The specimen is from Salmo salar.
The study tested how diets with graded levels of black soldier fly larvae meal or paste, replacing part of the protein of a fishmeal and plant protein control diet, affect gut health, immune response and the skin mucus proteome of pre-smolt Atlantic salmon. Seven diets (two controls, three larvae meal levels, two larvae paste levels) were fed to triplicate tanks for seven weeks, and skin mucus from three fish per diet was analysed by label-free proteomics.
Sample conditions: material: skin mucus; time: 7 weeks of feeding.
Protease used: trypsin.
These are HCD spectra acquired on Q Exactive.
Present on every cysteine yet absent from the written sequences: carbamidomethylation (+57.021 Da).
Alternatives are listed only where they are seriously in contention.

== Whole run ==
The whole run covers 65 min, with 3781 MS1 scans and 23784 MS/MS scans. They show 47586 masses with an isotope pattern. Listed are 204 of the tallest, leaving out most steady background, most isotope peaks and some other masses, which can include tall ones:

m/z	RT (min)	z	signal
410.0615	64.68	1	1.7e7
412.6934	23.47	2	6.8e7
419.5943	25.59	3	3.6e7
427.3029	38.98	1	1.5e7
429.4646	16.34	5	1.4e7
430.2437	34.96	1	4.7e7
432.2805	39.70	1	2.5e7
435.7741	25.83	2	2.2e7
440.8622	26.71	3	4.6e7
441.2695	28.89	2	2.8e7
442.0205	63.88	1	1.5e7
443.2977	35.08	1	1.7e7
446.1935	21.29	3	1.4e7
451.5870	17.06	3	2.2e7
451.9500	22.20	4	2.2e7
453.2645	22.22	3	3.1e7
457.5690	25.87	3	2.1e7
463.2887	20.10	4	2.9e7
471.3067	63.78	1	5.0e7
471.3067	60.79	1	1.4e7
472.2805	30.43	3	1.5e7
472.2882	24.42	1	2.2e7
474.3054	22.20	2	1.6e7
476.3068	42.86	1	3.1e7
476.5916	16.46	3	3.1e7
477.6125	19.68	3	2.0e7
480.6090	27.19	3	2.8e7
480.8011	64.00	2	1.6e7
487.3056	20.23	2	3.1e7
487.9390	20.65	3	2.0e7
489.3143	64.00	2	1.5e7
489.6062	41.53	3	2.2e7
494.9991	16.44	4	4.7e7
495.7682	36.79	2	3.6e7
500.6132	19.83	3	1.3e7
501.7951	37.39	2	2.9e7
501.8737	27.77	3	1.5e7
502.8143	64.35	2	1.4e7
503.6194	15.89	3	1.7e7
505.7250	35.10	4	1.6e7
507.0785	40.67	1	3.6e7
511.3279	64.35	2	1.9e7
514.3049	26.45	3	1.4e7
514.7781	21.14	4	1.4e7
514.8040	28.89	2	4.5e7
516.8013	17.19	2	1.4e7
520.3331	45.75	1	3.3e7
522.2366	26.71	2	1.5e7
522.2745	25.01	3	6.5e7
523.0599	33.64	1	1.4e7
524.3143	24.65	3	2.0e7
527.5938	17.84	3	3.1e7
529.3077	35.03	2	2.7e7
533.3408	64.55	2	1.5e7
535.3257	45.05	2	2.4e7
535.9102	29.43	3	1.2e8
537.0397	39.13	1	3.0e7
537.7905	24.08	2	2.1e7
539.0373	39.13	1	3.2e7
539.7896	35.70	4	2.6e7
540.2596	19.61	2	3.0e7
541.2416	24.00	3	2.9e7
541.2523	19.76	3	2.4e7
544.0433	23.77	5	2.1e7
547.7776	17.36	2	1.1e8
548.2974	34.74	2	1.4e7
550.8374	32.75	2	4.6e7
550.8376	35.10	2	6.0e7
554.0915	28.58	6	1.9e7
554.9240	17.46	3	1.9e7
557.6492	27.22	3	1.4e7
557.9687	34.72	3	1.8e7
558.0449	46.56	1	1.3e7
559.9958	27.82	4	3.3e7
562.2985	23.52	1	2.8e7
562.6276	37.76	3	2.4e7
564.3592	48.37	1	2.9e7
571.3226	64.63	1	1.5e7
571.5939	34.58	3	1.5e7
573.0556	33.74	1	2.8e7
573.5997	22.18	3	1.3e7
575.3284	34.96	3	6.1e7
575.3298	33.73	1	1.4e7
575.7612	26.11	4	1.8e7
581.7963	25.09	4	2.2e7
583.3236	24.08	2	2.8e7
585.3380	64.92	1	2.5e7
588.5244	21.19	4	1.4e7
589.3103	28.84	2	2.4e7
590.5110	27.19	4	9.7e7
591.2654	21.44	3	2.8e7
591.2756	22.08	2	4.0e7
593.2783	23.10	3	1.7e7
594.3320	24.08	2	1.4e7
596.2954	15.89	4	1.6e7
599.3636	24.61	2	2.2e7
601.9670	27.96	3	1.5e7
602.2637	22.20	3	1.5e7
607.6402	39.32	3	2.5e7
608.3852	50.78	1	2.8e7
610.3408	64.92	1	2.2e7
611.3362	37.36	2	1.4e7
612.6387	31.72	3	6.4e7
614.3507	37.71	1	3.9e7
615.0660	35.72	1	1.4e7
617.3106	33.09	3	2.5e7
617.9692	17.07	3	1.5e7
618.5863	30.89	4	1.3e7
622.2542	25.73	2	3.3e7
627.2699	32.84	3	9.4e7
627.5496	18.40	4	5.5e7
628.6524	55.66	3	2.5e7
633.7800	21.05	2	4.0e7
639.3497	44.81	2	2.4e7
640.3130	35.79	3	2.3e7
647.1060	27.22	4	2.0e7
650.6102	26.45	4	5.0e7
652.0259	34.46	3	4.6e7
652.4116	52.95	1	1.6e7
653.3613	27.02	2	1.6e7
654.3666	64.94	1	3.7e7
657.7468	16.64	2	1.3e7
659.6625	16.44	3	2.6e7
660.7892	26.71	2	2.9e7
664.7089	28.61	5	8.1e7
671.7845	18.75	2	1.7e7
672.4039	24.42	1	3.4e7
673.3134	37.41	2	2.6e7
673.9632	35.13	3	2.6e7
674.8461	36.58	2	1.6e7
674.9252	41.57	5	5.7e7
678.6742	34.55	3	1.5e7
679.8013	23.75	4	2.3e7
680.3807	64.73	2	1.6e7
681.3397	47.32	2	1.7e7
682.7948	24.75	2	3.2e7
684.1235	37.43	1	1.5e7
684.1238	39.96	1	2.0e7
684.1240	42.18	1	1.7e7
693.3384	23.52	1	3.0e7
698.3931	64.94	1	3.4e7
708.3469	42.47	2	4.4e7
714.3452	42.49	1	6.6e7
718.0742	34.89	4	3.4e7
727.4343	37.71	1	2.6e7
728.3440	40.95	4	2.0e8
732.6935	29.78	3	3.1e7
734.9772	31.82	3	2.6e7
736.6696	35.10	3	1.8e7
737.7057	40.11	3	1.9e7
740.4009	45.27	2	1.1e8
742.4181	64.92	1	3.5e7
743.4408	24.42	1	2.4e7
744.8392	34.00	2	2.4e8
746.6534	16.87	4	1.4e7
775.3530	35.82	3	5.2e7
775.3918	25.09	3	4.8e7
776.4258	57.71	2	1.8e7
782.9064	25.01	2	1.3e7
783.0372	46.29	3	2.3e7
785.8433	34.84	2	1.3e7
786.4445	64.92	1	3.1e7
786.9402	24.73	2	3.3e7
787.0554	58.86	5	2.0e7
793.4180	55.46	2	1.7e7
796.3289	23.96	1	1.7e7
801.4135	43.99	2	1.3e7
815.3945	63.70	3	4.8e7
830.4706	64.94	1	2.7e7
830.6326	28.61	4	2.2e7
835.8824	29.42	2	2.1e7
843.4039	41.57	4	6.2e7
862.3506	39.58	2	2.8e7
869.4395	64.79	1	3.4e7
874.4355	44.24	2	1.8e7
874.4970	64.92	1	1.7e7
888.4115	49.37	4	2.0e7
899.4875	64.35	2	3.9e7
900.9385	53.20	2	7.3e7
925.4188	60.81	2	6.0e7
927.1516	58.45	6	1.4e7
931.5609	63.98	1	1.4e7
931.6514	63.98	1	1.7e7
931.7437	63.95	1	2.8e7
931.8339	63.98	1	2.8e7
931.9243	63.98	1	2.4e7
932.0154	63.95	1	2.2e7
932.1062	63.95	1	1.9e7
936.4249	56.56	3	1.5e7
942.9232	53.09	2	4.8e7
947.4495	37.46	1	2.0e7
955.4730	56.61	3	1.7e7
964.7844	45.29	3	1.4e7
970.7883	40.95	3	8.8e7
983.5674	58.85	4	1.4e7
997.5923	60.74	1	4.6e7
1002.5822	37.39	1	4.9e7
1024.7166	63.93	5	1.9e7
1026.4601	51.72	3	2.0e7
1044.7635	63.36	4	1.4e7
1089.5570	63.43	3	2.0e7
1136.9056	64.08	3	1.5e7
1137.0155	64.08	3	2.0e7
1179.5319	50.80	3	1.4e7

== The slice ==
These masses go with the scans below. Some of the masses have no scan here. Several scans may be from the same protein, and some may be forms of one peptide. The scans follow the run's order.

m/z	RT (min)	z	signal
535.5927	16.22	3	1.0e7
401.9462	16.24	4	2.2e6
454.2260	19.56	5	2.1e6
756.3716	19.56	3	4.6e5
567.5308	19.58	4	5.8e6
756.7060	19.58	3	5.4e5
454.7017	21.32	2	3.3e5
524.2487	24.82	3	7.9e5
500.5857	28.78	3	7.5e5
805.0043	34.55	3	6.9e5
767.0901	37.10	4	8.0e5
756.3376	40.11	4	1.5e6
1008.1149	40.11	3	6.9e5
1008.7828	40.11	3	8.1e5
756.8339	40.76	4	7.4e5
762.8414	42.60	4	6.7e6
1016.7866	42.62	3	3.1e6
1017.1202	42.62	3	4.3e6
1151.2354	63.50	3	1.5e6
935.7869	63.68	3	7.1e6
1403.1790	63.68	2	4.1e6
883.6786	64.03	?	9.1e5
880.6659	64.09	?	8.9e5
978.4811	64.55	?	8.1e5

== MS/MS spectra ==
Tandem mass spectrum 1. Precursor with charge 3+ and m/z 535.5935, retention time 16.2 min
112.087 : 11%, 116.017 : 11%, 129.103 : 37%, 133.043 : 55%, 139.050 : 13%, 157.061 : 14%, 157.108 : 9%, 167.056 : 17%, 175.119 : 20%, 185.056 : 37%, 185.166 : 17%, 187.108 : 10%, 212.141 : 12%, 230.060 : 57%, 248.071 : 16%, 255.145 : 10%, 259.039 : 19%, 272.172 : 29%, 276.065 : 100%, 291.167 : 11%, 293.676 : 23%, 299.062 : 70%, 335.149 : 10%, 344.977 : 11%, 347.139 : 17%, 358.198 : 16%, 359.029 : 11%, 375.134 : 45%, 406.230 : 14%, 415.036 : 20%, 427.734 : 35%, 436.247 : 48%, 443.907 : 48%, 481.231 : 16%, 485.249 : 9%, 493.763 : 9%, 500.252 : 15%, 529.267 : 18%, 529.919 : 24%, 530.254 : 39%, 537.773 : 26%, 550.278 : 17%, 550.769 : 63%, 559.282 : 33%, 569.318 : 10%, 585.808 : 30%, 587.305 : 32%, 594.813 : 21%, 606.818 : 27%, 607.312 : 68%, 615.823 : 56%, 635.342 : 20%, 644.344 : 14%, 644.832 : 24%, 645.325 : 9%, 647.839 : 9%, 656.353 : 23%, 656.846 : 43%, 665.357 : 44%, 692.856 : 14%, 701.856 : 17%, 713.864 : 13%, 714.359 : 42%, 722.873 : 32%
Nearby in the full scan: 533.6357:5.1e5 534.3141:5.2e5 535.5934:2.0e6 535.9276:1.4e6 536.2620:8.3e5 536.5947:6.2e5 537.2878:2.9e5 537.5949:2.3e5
Proposed peptide: CDVIMDRETGRPR - firm
Protein: Cold-inducible RNA-binding protein (CIRBP, B5RI95)
Fragment assignments: 175.119 (y(1)), 272.172 (y(2)), 293.676 (y(5)++), 358.198 (y(6)++), 436.247 (y(7)++), 493.763 (y(8)++), 559.282 (y(9)++), 615.823 (y(10)++), 665.357 (y(11)++), 443.907 (y(11)+++), 722.873 (y(12)++), 276.065 (b(2)), 375.134 (b(3)), 157.108 (y(1)-H2O), 255.145 (y(2)-NH3), 569.318 (y(5)-NH3), 427.734 (y(7)-NH3++), 485.249 (y(8)-NH3++), 550.278 (y(9)-H2O++), 550.769 (y(9)-NH3++), 606.818 (y(10)-H2O++), 607.312 (y(10)-NH3++), 656.353 (y(11)-H2O++), 656.846 (y(11)-NH3++), 713.864 (y(12)-H2O++), 714.359 (y(12)-NH3++), 133.043 (a(1)), 248.071 (a(2)), 347.139 (a(3)), 529.919 (p-NH3+++), 112.087 (Imm-R-NH3), 530.254 (p-NH3+++ 13C)

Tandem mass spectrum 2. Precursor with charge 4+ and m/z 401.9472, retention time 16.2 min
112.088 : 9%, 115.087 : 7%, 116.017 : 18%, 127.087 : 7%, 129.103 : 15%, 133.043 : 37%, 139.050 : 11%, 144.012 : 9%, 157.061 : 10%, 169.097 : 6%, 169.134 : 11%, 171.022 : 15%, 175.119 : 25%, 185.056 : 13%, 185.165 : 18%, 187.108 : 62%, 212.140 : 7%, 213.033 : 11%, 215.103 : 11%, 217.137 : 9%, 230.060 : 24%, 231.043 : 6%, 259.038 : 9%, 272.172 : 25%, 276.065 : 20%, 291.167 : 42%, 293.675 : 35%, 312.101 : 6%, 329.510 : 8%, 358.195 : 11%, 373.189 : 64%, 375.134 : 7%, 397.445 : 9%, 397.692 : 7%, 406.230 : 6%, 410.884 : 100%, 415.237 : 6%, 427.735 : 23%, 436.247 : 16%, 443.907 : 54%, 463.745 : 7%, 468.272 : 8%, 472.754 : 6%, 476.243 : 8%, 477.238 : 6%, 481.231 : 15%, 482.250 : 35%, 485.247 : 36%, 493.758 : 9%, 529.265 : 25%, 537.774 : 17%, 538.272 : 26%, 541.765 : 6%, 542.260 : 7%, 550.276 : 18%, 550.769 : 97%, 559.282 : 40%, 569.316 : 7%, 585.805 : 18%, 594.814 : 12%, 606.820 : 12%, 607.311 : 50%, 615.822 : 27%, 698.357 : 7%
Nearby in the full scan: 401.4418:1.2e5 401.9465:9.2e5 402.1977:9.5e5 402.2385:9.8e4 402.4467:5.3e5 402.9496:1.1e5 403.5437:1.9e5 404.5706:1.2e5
Same neutral mass as scan 1, at another charge and at about the same time. The peaks in common include scan 1's y(2), y(5)++, y(6)++, y(7)++, y(8)++, y(9)++, y(10)++ and y(11)+++.
Proposed peptide: CDVIMDRETGRPR - firm
Protein: Cold-inducible RNA-binding protein (CIRBP, B5RI95)
Fragment assignments: 175.119 (y(1)), 272.172 (y(2)), 293.675 (y(5)++), 358.195 (y(6)++), 436.247 (y(7)++), 291.167 (y(7)+++), 493.758 (y(8)++), 329.510 (y(8)+++), 559.282 (y(9)++), 373.189 (y(9)+++), 615.822 (y(10)++), 410.884 (y(10)+++), 443.907 (y(11)+++), 482.250 (y(12)+++), 276.065 (b(2)), 375.134 (b(3)), 468.272 (y(4)-NH3), 569.316 (y(5)-NH3), 698.357 (y(6)-NH3), 427.735 (y(7)-NH3++), 485.247 (y(8)-NH3++), 550.276 (y(9)-H2O++), 550.769 (y(9)-NH3++), 606.820 (y(10)-H2O++), 607.311 (y(10)-NH3++), 133.043 (a(1)), 397.445 (p-H2O++++), 397.692 (p-NH3++++), 187.108 (DV-CO internal), 215.103 (DV internal), 112.088 (Imm-R-NH3)

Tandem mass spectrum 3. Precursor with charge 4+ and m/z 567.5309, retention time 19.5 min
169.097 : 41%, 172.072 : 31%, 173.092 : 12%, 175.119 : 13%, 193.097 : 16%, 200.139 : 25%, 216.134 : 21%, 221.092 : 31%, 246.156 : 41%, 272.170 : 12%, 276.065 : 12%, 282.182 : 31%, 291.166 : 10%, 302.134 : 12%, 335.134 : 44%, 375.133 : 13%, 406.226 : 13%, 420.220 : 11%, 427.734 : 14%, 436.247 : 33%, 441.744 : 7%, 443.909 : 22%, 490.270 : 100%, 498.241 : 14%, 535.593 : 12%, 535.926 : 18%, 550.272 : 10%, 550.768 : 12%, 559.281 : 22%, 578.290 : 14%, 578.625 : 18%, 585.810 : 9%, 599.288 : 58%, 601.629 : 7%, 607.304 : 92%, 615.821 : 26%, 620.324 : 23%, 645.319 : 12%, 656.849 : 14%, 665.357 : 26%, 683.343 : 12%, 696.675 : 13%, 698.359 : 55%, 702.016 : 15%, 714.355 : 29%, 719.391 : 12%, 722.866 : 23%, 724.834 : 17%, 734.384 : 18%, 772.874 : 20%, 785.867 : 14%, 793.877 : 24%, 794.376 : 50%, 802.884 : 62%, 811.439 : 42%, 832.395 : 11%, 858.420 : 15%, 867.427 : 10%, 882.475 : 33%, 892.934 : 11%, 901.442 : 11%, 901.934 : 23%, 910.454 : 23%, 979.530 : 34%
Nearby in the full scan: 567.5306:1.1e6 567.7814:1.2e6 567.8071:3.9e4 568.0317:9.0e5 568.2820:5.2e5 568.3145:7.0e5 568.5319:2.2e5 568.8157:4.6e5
Relative to scan 2, this peptide measures about 662.33 Da heavier. Recurring here: scan 2's y(1), y(2), y(7)++, y(7)+++, y(9)++, y(10)++ and y(11)+++.
Proposed peptide: YGNISKCDVIMDRETGRPR - firm
Protein: Cold-inducible RNA-binding protein (CIRBP, B5RI95)
Fragment assignments: 175.119 (y(1)), 272.170 (y(2)), 436.247 (y(7)++), 291.166 (y(7)+++), 559.281 (y(9)++), 615.821 (y(10)++), 665.357 (y(11)++), 443.909 (y(11)+++), 722.866 (y(12)++), 802.884 (y(13)++), 535.593 (y(13)+++), 578.290 (y(14)+++), 910.454 (y(15)++), 607.304 (y(15)+++), 702.016 (y(18)+++), 221.092 (b(2)), 335.134 (b(3)), 698.359 (y(6)-NH3), 427.734 (y(7)-NH3++), 550.272 (y(9)-H2O++), 550.768 (y(9)-NH3++), 656.849 (y(11)-NH3++), 714.355 (y(12)-NH3++), 793.877 (y(13)-H2O++), 794.376 (y(13)-NH3++), 858.420 (y(14)-NH3++), 901.442 (y(15)-H2O++), 901.934 (y(15)-NH3++), 193.097 (a(2)), 172.072 (GN internal), 216.134 (SK internal), 276.065 (CD internal), 375.133 (CDV internal), 535.926 (y(13)+++ 13C), 578.625 (y(14)+++ 13C)
Looks chimeric with: GVPALVTHDAR/2 at m/z 568.32, with 246.156 (y(2)), 498.241 (y(4)), 599.288 (y(5)), 811.439 (y(7)), 882.475 (y(8)), 979.530 (y(9))

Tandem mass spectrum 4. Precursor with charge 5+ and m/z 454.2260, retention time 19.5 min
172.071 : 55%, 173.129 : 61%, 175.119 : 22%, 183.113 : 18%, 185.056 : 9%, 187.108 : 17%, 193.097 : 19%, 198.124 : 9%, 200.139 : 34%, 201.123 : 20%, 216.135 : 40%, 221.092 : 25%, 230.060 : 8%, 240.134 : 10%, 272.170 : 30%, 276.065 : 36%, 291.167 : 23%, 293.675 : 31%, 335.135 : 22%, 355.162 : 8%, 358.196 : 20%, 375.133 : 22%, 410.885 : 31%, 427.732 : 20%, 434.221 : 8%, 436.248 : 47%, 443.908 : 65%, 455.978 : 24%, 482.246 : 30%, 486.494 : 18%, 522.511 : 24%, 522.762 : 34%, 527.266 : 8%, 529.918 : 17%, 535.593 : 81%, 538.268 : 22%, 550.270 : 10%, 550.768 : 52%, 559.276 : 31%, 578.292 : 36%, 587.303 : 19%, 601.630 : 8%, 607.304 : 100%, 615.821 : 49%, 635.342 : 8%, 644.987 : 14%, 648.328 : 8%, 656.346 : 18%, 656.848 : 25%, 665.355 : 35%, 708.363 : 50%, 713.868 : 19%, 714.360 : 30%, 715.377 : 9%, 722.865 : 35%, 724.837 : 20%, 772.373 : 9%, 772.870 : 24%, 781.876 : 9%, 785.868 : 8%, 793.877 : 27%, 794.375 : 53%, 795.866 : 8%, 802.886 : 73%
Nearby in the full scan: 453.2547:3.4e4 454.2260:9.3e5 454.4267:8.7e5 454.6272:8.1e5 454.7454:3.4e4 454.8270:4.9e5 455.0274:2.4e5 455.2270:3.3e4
The same neutral mass as scan 3, at another charge and at about the same time. The peaks in common include that scan's y(10)++, y(11)++, y(11)+++, y(12)++, y(13)++, y(13)+++, y(14)+++ and y(15)+++.
Proposed peptide: YGNISKCDVIMDRETGRPR - firm
Protein: Cold-inducible RNA-binding protein (CIRBP, B5RI95)
Fragment assignments: 175.119 (y(1)), 272.170 (y(2)), 293.675 (y(5)++), 715.377 (y(6)), 358.196 (y(6)++), 436.248 (y(7)++), 291.167 (y(7)+++), 559.276 (y(9)++), 615.821 (y(10)++), 410.885 (y(10)+++), 665.355 (y(11)++), 443.908 (y(11)+++), 722.865 (y(12)++), 482.246 (y(12)+++), 802.886 (y(13)++), 535.593 (y(13)+++), 578.292 (y(14)+++), 607.304 (y(15)+++), 644.987 (y(16)+++), 221.092 (b(2)), 335.135 (b(3)), 427.732 (y(7)-NH3++), 550.270 (y(9)-H2O++), 550.768 (y(9)-NH3++), 656.346 (y(11)-H2O++), 656.848 (y(11)-NH3++), 713.868 (y(12)-H2O++), 714.360 (y(12)-NH3++), 793.877 (y(13)-H2O++), 794.375 (y(13)-NH3++), 193.097 (a(2)), 172.071 (GN internal), 173.129 (IS-CO internal), 183.113 (IS-H2O internal), 198.124 (SK-H2O internal), 201.123 (IS internal), 216.135 (SK internal), 276.065 (CD internal), 375.133 (CDV internal)

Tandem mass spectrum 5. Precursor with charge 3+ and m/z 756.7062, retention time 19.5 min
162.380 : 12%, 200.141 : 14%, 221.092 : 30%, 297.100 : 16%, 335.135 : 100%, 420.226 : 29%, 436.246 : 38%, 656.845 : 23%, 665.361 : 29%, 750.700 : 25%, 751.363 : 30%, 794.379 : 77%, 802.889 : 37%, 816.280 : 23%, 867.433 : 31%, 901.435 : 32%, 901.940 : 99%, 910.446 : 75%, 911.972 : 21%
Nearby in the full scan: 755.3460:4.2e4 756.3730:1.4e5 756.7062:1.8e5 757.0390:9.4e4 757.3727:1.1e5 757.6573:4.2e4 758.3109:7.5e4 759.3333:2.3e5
Proposed peptide: YGNISKCDVIMDRETGRPR selected as M+1 - good
Protein: Cold-inducible RNA-binding protein (CIRBP, B5RI95)
Fragment assignments: 436.246 (y(7)++), 665.361 (y(11)++), 802.889 (y(13)++), 910.446 (y(15)++), 221.092 (b(2)), 335.135 (b(3)), 656.845 (y(11)-NH3++), 794.379 (y(13)-NH3++), 901.435 (y(15)-H2O++), 901.940 (y(15)-NH3++), 750.700 (p-NH3+++)

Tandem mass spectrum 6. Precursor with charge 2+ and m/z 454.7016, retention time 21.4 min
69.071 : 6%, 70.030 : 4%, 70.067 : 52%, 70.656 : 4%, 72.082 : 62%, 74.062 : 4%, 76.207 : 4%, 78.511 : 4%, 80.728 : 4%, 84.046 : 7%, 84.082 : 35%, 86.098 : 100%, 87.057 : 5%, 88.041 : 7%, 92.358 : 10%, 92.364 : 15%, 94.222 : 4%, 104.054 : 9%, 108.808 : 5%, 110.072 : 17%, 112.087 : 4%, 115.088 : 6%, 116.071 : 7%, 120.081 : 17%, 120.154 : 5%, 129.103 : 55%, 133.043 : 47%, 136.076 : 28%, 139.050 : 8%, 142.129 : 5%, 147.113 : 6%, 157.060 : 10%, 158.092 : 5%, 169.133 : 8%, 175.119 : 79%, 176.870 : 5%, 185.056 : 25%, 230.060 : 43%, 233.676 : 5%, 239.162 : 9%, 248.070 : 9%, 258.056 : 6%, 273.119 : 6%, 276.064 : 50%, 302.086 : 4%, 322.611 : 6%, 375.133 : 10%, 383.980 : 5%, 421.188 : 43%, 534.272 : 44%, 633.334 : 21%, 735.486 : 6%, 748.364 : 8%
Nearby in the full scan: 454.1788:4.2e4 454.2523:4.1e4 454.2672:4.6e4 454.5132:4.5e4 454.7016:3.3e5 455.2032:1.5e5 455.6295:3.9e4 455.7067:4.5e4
Relative to scan 1, this peptide measures about 696.37 Da lighter. Recurring here: that scan's b(2), b(3) and y(1).
Proposed peptide: CDVIMDR - firm
Protein: Cold-inducible RNA-binding protein (CIRBP, B5RI95)
Fragment assignments: 175.119 (y(1)), 421.188 (y(3)), 534.272 (y(4)), 633.334 (y(5)), 748.364 (y(6)), 276.064 (b(2)), 375.133 (b(3)), 158.092 (y(1)-NH3), 273.119 (y(2)-NH3), 258.056 (b(2)-H2O), 133.043 (a(1)), 248.070 (a(2)), 72.082 (Imm-V), 86.098 (Imm-L/I), 88.041 (Imm-D), 104.054 (Imm-M), 112.087 (Imm-R-NH3)

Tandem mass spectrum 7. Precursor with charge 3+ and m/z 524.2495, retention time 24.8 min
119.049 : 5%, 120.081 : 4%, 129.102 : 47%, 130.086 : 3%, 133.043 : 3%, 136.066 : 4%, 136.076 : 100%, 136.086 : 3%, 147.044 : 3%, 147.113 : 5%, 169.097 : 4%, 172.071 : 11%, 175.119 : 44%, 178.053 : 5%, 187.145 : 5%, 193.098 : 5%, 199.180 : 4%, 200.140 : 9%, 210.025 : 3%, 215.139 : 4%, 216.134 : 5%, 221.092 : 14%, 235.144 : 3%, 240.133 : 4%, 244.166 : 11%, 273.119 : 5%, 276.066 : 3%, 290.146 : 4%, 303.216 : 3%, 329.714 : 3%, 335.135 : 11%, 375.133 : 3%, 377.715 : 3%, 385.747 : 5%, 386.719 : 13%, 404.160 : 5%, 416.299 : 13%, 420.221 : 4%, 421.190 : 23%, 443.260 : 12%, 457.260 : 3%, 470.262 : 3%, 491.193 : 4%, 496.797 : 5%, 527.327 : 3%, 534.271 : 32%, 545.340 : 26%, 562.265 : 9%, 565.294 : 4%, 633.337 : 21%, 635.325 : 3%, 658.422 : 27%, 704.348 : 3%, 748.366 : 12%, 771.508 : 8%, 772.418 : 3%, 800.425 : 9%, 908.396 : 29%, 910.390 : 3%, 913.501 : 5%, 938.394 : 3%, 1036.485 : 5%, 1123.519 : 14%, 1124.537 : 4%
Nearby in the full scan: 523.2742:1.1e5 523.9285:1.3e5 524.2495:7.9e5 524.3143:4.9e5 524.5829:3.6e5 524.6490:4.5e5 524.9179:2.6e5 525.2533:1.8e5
Against scan 6, the neutral mass is about 662.34 Da heavier. Recurring here: that scan's y(1), y(3), y(4), y(5) and y(6). Moved by the same mass: scan 6's b(2) to 938.394 (b(8) here).
Proposed peptide: YGNISKCDVIMDR - firm
Protein: Cold-inducible RNA-binding protein (CIRBP, B5RI95)
Fragment assignments: 175.119 (y(1)), 290.146 (y(2)), 421.190 (y(3)), 534.271 (y(4)), 633.337 (y(5)), 748.366 (y(6)), 908.396 (y(7)), 1036.485 (y(8)), 1123.519 (y(9)), 562.265 (y(9)++), 221.092 (b(2)), 335.135 (b(3)), 938.394 (b(8)), 273.119 (y(2)-NH3), 404.160 (y(3)-NH3), 193.098 (a(2)), 172.071 (GN internal), 216.134 (SK internal), 276.066 (CD internal), 375.133 (CDV internal), 443.260 (NISK internal), 491.193 (SKCD internal), 133.043 (Imm-C(cam)), 136.076 (Imm-Y)

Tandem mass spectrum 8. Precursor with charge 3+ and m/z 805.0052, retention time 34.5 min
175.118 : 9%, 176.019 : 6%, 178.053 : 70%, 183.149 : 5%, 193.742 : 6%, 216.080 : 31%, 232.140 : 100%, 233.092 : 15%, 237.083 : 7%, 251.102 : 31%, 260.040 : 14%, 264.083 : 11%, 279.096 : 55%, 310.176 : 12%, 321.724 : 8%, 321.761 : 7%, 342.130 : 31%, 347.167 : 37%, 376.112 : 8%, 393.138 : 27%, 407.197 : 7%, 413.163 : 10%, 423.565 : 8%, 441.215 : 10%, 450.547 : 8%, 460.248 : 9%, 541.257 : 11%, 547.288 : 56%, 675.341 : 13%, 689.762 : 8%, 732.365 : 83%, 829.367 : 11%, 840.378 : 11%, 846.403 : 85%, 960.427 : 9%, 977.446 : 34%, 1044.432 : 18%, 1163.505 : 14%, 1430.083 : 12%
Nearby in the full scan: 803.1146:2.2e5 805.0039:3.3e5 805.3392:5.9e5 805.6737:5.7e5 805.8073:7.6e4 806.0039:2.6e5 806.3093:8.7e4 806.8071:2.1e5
Proposed peptide: YDNPEDAKDAMDAMNGQSLDGR - firm
Protein: Cold-inducible RNA-binding protein (CIRBP, B5RI95)
Fragment assignments: 175.118 (y(1)), 232.140 (y(2)), 347.167 (y(3)), 460.248 (y(4)), 547.288 (y(5)), 675.341 (y(6)), 732.365 (y(7)), 846.403 (y(8)), 977.446 (y(9)), 1163.505 (y(11)), 840.378 (y(16)++), 279.096 (b(2)), 393.138 (b(3)), 960.427 (y(9)-NH3), 376.112 (b(3)-NH3), 251.102 (a(2)), 342.130 (PED internal), 413.163 (PEDA internal), 541.257 (PEDAK internal)

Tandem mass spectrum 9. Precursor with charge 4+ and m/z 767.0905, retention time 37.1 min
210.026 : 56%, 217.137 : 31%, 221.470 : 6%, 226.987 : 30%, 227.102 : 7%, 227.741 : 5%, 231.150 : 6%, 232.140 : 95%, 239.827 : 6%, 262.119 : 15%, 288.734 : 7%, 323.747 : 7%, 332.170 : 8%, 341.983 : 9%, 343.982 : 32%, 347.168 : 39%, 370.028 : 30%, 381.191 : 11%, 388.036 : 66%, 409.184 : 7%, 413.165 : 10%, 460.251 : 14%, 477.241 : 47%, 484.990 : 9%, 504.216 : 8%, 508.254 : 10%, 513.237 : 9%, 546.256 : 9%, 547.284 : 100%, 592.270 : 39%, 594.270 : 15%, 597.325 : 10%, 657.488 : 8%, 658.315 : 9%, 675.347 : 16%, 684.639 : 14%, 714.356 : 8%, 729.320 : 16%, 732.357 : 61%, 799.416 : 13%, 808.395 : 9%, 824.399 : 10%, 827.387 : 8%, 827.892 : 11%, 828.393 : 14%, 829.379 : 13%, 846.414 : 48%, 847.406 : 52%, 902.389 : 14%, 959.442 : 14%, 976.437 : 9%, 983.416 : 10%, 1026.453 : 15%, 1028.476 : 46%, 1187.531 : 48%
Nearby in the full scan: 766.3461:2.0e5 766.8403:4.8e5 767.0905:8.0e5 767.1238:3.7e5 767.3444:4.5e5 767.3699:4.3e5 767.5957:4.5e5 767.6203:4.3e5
Proposed peptide: GFGFVKYDNPEDAKDAM[Oxidation]DAMNGQSLDGR selected as M+1 - tentative / GFGFVKYDNPEDAKDAMDAM[Oxidation]NGQSLDGR selected as M+1 - tentative
The site of the modification is ambiguous.
Protein: Cold-inducible RNA-binding protein (CIRBP, B5RI95)
Fragment assignments (top candidate): 232.140 (y(2)), 347.168 (y(3)), 460.251 (y(4)), 547.284 (y(5)), 675.347 (y(6)), 732.357 (y(7)), 846.414 (y(8)), 262.119 (b(3)), 409.184 (b(4)), 508.254 (b(5)), 799.416 (b(7)), 1028.476 (b(9)), 658.315 (y(6)-NH3), 714.356 (y(7)-H2O), 828.393 (y(8)-H2O), 829.379 (y(8)-NH3), 959.442 (y(9)-H2O), 381.191 (a(4)), 227.102 (PE internal), 413.165 (PEDA internal)

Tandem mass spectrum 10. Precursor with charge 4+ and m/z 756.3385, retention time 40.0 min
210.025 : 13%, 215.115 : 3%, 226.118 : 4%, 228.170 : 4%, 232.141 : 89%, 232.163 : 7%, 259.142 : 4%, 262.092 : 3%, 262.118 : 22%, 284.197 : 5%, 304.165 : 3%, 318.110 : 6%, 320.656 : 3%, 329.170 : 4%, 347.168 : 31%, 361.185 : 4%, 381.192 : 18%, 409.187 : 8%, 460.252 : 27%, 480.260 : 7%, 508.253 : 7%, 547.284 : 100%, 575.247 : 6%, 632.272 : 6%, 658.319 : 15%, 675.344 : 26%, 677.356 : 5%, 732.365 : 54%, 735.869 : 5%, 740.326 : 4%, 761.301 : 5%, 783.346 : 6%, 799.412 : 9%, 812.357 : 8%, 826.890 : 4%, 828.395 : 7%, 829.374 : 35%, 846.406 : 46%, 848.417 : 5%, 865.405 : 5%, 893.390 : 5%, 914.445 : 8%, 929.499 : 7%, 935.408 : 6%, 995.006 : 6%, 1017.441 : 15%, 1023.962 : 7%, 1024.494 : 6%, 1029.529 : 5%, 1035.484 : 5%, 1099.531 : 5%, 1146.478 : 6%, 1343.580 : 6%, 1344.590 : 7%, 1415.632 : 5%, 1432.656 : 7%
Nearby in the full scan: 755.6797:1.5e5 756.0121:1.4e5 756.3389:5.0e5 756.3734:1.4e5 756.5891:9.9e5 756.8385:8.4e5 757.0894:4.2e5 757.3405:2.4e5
Proposed peptide: GFGFVKYDNAEDAKDAMEGMNGQSLDGR - firm
Protein: a variant or close relative of Cold-inducible RNA-binding protein (CIRBP, B5RI95)
Fragment assignments: 232.141 (y(2)), 347.168 (y(3)), 460.252 (y(4)), 547.284 (y(5)), 675.344 (y(6)), 732.365 (y(7)), 846.406 (y(8)), 262.118 (b(3)), 409.187 (b(4)), 508.253 (b(5)), 799.412 (b(7)), 914.445 (b(8)), 1099.531 (b(10)), 1343.580 (b(12)), 829.374 (b(15)++), 783.346 (b(22)+++), 215.115 (y(2)-NH3), 658.319 (y(6)-NH3), 329.170 (y(6)-H2O++), 828.395 (y(8)-H2O), 1017.441 (y(10)-NH3), 1146.478 (y(11)-NH3), 381.192 (a(4)), 480.260 (a(5)), 228.170 (VK internal), 304.165 (GFV internal), 318.110 (DAM internal), 1344.590 (b(12) 13C)

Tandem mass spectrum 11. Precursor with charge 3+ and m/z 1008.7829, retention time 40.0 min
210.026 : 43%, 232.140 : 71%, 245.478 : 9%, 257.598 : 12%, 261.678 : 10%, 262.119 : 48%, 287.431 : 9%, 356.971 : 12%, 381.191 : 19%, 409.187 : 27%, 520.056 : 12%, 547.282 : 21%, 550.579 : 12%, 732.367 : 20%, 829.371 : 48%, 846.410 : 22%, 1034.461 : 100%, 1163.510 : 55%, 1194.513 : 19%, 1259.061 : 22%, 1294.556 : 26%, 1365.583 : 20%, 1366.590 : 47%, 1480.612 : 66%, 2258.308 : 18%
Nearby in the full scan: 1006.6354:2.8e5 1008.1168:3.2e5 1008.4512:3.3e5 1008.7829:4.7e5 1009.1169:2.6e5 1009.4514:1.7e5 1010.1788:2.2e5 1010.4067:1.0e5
Proposed peptide: GFGFVKYDNAEDAKDAMEGMNGQSLDGR selected as M+2 - good
Protein: a variant or close relative of Cold-inducible RNA-binding protein (CIRBP, B5RI95)
Fragment assignments: 232.140 (y(2)), 547.282 (y(5)), 732.367 (y(7)), 846.410 (y(8)), 1034.461 (y(10)), 1163.510 (y(11)), 1294.556 (y(12)), 1365.583 (y(13)), 1480.612 (y(14)), 262.119 (b(3)), 409.187 (b(4)), 829.371 (b(15)++), 381.191 (a(4)), 1366.590 (y(13) 13C)

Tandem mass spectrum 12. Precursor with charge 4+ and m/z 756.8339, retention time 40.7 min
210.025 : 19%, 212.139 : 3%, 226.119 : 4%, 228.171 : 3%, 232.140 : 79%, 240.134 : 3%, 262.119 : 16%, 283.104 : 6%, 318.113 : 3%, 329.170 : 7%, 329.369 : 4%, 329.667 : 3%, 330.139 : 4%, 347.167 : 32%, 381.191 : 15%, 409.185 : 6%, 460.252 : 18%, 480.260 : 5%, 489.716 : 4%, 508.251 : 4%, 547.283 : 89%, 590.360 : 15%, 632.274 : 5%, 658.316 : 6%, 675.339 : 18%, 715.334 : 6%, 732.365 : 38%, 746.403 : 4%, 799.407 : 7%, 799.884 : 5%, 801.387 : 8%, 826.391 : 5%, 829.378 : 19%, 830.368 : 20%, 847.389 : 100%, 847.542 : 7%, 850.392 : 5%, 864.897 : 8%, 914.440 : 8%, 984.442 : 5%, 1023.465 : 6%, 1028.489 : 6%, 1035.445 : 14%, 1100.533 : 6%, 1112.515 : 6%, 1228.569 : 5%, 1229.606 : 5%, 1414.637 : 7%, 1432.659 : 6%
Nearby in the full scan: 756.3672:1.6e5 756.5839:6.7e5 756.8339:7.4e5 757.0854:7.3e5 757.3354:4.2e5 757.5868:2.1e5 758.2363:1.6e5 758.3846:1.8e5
Proposed peptide: GFGFVKYDNAEDAKDAMEGMN[Deamidated]GQSLDGR selected as M+1 - good
Protein: a variant or close relative of Cold-inducible RNA-binding protein (CIRBP, B5RI95)
Fragment assignments: 232.140 (y(2)), 347.167 (y(3)), 460.252 (y(4)), 547.283 (y(5)), 675.339 (y(6)), 732.365 (y(7)), 847.389 (y(8)), 489.716 (y(9)++), 1035.445 (y(10)), 262.119 (b(3)), 409.185 (b(4)), 508.251 (b(5)), 799.407 (b(7)), 914.440 (b(8)), 1028.489 (b(9)), 1228.569 (b(11)), 1414.637 (b(13)), 829.378 (b(15)++), 864.897 (b(16)++), 1023.465 (b(19)++), 330.139 (y(3)-NH3), 658.316 (y(6)-NH3), 329.170 (y(6)-H2O++), 329.667 (y(6)-NH3++), 715.334 (y(7)-NH3), 830.368 (y(8)-NH3), 381.191 (a(4)), 480.260 (a(5)), 228.171 (VK internal), 318.113 (DAM internal)

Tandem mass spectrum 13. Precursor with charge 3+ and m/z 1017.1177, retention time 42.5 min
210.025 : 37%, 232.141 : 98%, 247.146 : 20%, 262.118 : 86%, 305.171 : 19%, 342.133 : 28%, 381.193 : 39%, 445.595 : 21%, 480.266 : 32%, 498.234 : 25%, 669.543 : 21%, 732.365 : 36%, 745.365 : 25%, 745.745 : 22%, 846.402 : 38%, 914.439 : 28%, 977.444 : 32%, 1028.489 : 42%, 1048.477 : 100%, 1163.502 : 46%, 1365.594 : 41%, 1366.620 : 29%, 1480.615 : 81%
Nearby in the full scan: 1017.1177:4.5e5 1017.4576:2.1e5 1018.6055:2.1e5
Proposed peptide: GFGFVKYDNPEDAKDAMDAMNGQSLDGR selected as M+1 - good
Protein: Cold-inducible RNA-binding protein (CIRBP, B5RI95)
Fragment assignments: 232.141 (y(2)), 732.365 (y(7)), 846.402 (y(8)), 977.444 (y(9)), 1048.477 (y(10)), 1163.502 (y(11)), 1365.594 (y(13)), 1480.615 (y(14)), 262.118 (b(3)), 914.439 (b(8)), 1028.489 (b(9)), 247.146 (FV internal)

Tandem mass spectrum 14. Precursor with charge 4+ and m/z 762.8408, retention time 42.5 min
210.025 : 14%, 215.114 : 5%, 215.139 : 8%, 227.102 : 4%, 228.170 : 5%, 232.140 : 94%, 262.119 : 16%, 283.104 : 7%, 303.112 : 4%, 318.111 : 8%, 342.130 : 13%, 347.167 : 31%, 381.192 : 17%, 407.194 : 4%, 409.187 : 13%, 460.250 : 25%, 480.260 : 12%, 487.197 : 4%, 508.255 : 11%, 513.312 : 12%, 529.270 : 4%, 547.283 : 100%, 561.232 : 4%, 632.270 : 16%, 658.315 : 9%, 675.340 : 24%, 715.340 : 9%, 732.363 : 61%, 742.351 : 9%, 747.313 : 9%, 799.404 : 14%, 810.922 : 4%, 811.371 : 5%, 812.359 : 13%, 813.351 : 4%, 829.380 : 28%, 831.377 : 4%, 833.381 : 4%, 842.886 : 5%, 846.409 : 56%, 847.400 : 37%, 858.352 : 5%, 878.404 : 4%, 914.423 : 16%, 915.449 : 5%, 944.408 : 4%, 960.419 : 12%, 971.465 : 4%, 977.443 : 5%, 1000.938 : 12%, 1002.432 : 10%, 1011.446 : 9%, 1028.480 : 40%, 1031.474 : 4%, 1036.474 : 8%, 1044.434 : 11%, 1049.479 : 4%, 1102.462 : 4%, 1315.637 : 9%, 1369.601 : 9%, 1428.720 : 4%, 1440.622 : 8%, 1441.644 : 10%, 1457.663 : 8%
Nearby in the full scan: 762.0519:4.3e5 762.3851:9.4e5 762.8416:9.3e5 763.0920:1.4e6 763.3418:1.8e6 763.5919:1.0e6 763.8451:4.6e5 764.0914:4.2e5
Compared with scan 8, the neutral mass is about 635.34 Da heavier. Recurring here: scan 8's y(2), y(3), y(4), y(5), y(6), y(7), y(8) and y(9). Shifted by that mass: that scan's b(3) to 1028.480 (b(9) here).
Proposed peptide: GFGFVKYDNPEDAKDAMDAMNGQSLDGR - firm
Protein: Cold-inducible RNA-binding protein (CIRBP, B5RI95)
Fragment assignments: 232.140 (y(2)), 347.167 (y(3)), 460.250 (y(4)), 547.283 (y(5)), 675.340 (y(6)), 732.363 (y(7)), 846.409 (y(8)), 977.443 (y(9)), 262.119 (b(3)), 409.187 (b(4)), 508.255 (b(5)), 799.404 (b(7)), 1028.480 (b(9)), 1369.601 (b(12)), 1000.938 (b(18)++), 215.114 (y(2)-NH3), 529.270 (y(5)-H2O), 658.315 (y(6)-NH3), 715.340 (y(7)-NH3), 829.380 (y(8)-NH3), 960.419 (y(9)-NH3), 831.377 (y(16)-H2O++), 1002.432 (y(19)-NH3++), 1011.446 (b(9)-NH3), 833.381 (b(15)-H2O++), 381.192 (a(4)), 480.260 (a(5)), 227.102 (PE internal), 228.170 (VK internal), 303.112 (MNG internal), 318.111 (DAM internal), 342.130 (PED internal), 407.194 (KYD internal)

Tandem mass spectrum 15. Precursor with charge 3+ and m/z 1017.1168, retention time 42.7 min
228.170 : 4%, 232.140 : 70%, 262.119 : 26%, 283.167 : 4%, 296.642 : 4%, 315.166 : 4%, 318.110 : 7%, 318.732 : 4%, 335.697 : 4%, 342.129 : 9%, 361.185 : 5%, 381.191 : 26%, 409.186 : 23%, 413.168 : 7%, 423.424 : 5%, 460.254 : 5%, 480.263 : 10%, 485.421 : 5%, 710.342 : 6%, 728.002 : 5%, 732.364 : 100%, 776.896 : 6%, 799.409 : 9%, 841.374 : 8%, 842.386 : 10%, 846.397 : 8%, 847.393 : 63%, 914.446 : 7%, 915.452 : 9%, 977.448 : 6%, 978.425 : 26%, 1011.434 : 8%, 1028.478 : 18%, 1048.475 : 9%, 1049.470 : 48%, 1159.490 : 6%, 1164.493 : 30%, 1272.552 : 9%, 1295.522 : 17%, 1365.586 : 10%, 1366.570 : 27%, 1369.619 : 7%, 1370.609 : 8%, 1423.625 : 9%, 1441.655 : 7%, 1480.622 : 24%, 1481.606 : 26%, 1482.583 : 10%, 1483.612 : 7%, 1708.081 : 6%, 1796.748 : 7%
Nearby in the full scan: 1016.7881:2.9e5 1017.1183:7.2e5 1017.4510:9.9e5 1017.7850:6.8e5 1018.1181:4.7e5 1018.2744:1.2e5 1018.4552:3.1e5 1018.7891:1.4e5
Compared with scan 14, this peptide measures about 0.99 Da heavier. The peaks in common include scan 14's b(3), b(4), b(7), b(9), b(12), y(2), y(4) and y(7). Shifted by that mass: scan 14's y(8) to 847.393, y(9) to 978.425.
Proposed peptide: GFGFVKYDNPEDAKDAMDAMN[Deamidated]GQSLDGR - firm
Protein: Cold-inducible RNA-binding protein (CIRBP, B5RI95)
Fragment assignments: 232.140 (y(2)), 460.254 (y(4)), 732.364 (y(7)), 847.393 (y(8)), 978.425 (y(9)), 1049.470 (y(10)), 1164.493 (y(11)), 1295.522 (y(12)), 1366.570 (y(13)), 1481.606 (y(14)), 1011.434 (y(19)++), 262.119 (b(3)), 409.186 (b(4)), 799.409 (b(7)), 914.446 (b(8)), 1028.478 (b(9)), 1369.619 (b(12)), 842.386 (b(15)++), 1159.490 (b(21)++), 1423.625 (b(13)-NH3), 381.191 (a(4)), 228.170 (VK internal), 315.166 (DAK internal), 318.110 (DAM internal), 342.129 (PED internal), 413.168 (PEDA internal)

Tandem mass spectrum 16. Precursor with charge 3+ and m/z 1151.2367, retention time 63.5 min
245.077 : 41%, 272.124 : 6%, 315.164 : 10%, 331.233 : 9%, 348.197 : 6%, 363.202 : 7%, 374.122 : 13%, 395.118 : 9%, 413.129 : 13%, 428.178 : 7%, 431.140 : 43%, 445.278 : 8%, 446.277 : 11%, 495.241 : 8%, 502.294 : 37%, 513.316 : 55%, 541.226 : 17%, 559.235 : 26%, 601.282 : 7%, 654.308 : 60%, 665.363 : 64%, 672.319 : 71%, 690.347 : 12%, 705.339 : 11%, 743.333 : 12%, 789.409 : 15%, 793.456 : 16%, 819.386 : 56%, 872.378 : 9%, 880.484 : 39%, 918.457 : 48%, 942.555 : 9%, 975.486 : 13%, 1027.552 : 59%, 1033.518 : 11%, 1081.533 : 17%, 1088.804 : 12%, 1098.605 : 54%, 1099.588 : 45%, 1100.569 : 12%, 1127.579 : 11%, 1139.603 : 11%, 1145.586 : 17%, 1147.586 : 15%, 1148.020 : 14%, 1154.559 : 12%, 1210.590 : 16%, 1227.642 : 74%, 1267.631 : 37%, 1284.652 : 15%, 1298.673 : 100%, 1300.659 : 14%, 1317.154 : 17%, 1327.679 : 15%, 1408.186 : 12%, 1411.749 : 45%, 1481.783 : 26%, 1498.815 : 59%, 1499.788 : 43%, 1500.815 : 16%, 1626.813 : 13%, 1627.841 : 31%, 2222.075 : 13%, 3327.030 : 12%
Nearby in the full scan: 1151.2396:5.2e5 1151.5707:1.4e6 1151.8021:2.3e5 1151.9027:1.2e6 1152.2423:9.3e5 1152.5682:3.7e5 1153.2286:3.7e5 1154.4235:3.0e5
Proposed peptide: [Acetyl]-SDEGKLFVGGLSFDTTEQSLAEAFSKYGNIAK - firm
Protein: a variant or close relative of Cold-inducible RNA-binding protein (CIRBP, B5RI95)
Fragment assignments: 331.233 (y(3)), 445.278 (y(4)), 502.294 (y(5)), 665.363 (y(6)), 793.456 (y(7)), 880.484 (y(8)), 1027.552 (y(9)), 1098.605 (y(10)), 1227.642 (y(11)), 1298.673 (y(12)), 1411.749 (y(13)), 1498.815 (y(14)), 1210.590 (y(22)++), 1267.631 (y(24)++), 1317.154 (y(25)++), 245.077 (b(2)), 374.122 (b(3)), 431.140 (b(4)), 559.235 (b(5)), 672.319 (b(6)), 819.386 (b(7)), 918.457 (b(8)), 975.486 (b(9)), 1145.586 (b(11)), 690.347 (b(13)++), 1481.783 (y(14)-NH3), 413.129 (b(4)-H2O), 541.226 (b(5)-H2O), 654.308 (b(6)-H2O), 1127.579 (b(11)-H2O), 272.124 (AEA internal), 315.164 (EGK internal), 363.202 (FSK internal), 446.277 (GKLF internal)

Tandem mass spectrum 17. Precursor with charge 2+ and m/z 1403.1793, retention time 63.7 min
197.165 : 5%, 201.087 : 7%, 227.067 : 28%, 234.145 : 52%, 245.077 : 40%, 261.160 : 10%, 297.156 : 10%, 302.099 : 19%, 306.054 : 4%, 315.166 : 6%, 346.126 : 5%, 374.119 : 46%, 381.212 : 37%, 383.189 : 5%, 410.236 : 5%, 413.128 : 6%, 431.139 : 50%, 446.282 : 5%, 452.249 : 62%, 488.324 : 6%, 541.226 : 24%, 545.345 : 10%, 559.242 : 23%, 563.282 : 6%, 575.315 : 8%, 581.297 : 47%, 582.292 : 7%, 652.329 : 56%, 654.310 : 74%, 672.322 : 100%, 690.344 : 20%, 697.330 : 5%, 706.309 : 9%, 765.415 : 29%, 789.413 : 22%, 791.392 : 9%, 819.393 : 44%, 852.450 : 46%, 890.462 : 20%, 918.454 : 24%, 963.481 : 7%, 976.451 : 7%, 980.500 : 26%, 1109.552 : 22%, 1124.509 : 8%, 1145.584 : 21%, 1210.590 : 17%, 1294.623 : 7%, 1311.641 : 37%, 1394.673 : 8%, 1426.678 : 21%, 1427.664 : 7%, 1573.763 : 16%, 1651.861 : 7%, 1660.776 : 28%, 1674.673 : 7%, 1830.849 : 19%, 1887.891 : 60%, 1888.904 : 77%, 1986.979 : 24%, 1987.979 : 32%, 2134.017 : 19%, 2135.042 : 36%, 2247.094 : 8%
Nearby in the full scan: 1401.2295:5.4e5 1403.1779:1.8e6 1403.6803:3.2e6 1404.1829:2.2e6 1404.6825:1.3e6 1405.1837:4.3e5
Relative to scan 16, this peptide measures about 646.34 Da lighter. Shared peaks include that scan's b(3), b(4), b(5), b(6), b(7), b(8), b(11) and b(13)++. Shifted by that mass: scan 16's y(8) to 234.145 (y(2) here), y(9) to 381.212 (y(3) here), y(10) to 452.249 (y(4) here), y(11) to 581.297 (y(5) here), y(12) to 652.329 (y(6) here).
Proposed peptide: [Acetyl]-SDEGKLFVGGLSFDTTEQSLAEAFSK - firm
Protein: Cold-inducible RNA-binding protein (CIRBP, B5RI95)
Fragment assignments: 234.145 (y(2)), 381.212 (y(3)), 452.249 (y(4)), 581.297 (y(5)), 652.329 (y(6)), 765.415 (y(7)), 852.450 (y(8)), 980.500 (y(9)), 1109.552 (y(10)), 1210.590 (y(11)), 1311.641 (y(12)), 1426.678 (y(13)), 1573.763 (y(14)), 1660.776 (y(15)), 1830.849 (y(17)), 1887.891 (y(18)), 1986.979 (y(19)), 2134.017 (y(20)), 2247.094 (y(21)), 245.077 (b(2)), 374.119 (b(3)), 431.139 (b(4)), 559.242 (b(5)), 672.322 (b(6)), 819.393 (b(7)), 918.454 (b(8)), 1145.584 (b(11)), 690.344 (b(13)++), 563.282 (y(5)-H2O), 963.481 (y(9)-NH3), 1294.623 (y(12)-NH3), 227.067 (b(2)-H2O), 413.128 (b(4)-H2O), 541.226 (b(5)-H2O), 654.310 (b(6)-H2O), 346.126 (a(3)), 791.392 (a(7)), 890.462 (a(8)), 1394.673 (p-NH3++), 201.087 (AE internal), 261.160 (LF internal), 297.156 (EGK-H2O internal), 302.099 (DEG internal), 315.166 (EGK internal), 488.324 (KLFV internal), 1888.904 (y(18) 13C), 1987.979 (y(19) 13C)

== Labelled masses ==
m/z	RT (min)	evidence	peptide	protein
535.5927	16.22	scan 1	CDVIMDRETGRPR	CIRBP
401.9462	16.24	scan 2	CDVIMDRETGRPR	CIRBP
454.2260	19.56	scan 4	YGNISKCDVIMDRETGRPR	CIRBP
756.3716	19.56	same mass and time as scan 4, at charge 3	YGNISKCDVIMDRETGRPR	CIRBP
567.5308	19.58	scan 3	YGNISKCDVIMDRETGRPR	CIRBP
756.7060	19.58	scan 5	YGNISKCDVIMDRETGRPR selected as M+1	CIRBP
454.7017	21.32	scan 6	CDVIMDR	CIRBP
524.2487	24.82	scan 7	YGNISKCDVIMDR	CIRBP
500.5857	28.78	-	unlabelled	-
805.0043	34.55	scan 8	YDNPEDAKDAMDAMNGQSLDGR	CIRBP
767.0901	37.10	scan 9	GFGFVKYDNPEDAKDAM[Oxidation]DAMNGQSLDGR selected as M+1 (site uncertain)	CIRBP
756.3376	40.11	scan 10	GFGFVKYDNAEDAKDAMEGMNGQSLDGR	a variant or close relative of CIRBP
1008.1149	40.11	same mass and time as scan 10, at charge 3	GFGFVKYDNAEDAKDAMEGMNGQSLDGR	a variant or close relative of CIRBP
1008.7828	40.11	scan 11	GFGFVKYDNAEDAKDAMEGMNGQSLDGR selected as M+2	a variant or close relative of CIRBP
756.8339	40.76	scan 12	GFGFVKYDNAEDAKDAMEGMN[Deamidated]GQSLDGR selected as M+1	a variant or close relative of CIRBP
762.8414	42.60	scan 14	GFGFVKYDNPEDAKDAMDAMNGQSLDGR	CIRBP
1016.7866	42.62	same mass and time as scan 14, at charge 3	GFGFVKYDNPEDAKDAMDAMNGQSLDGR	CIRBP
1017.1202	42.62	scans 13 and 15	GFGFVKYDNPEDAKDAMDAMN[Deamidated]GQSLDGR	CIRBP
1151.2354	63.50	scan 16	[Acetyl]-SDEGKLFVGGLSFDTTEQSLAEAFSKYGNIAK	a variant or close relative of CIRBP
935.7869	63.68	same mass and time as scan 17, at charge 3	[Acetyl]-SDEGKLFVGGLSFDTTEQSLAEAFSK	CIRBP
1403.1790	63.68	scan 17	[Acetyl]-SDEGKLFVGGLSFDTTEQSLAEAFSK	CIRBP
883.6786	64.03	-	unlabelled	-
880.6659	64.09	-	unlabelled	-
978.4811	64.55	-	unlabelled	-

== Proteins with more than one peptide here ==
- Scans 1, 2, 3, 4, 5, 6, 7, 8, 9, 10, 11, 12, 13, 14, 15, 16 and 17: 9 peptides of Cold-inducible RNA-binding protein (CIRBP, B5RI95) or of its close relatives.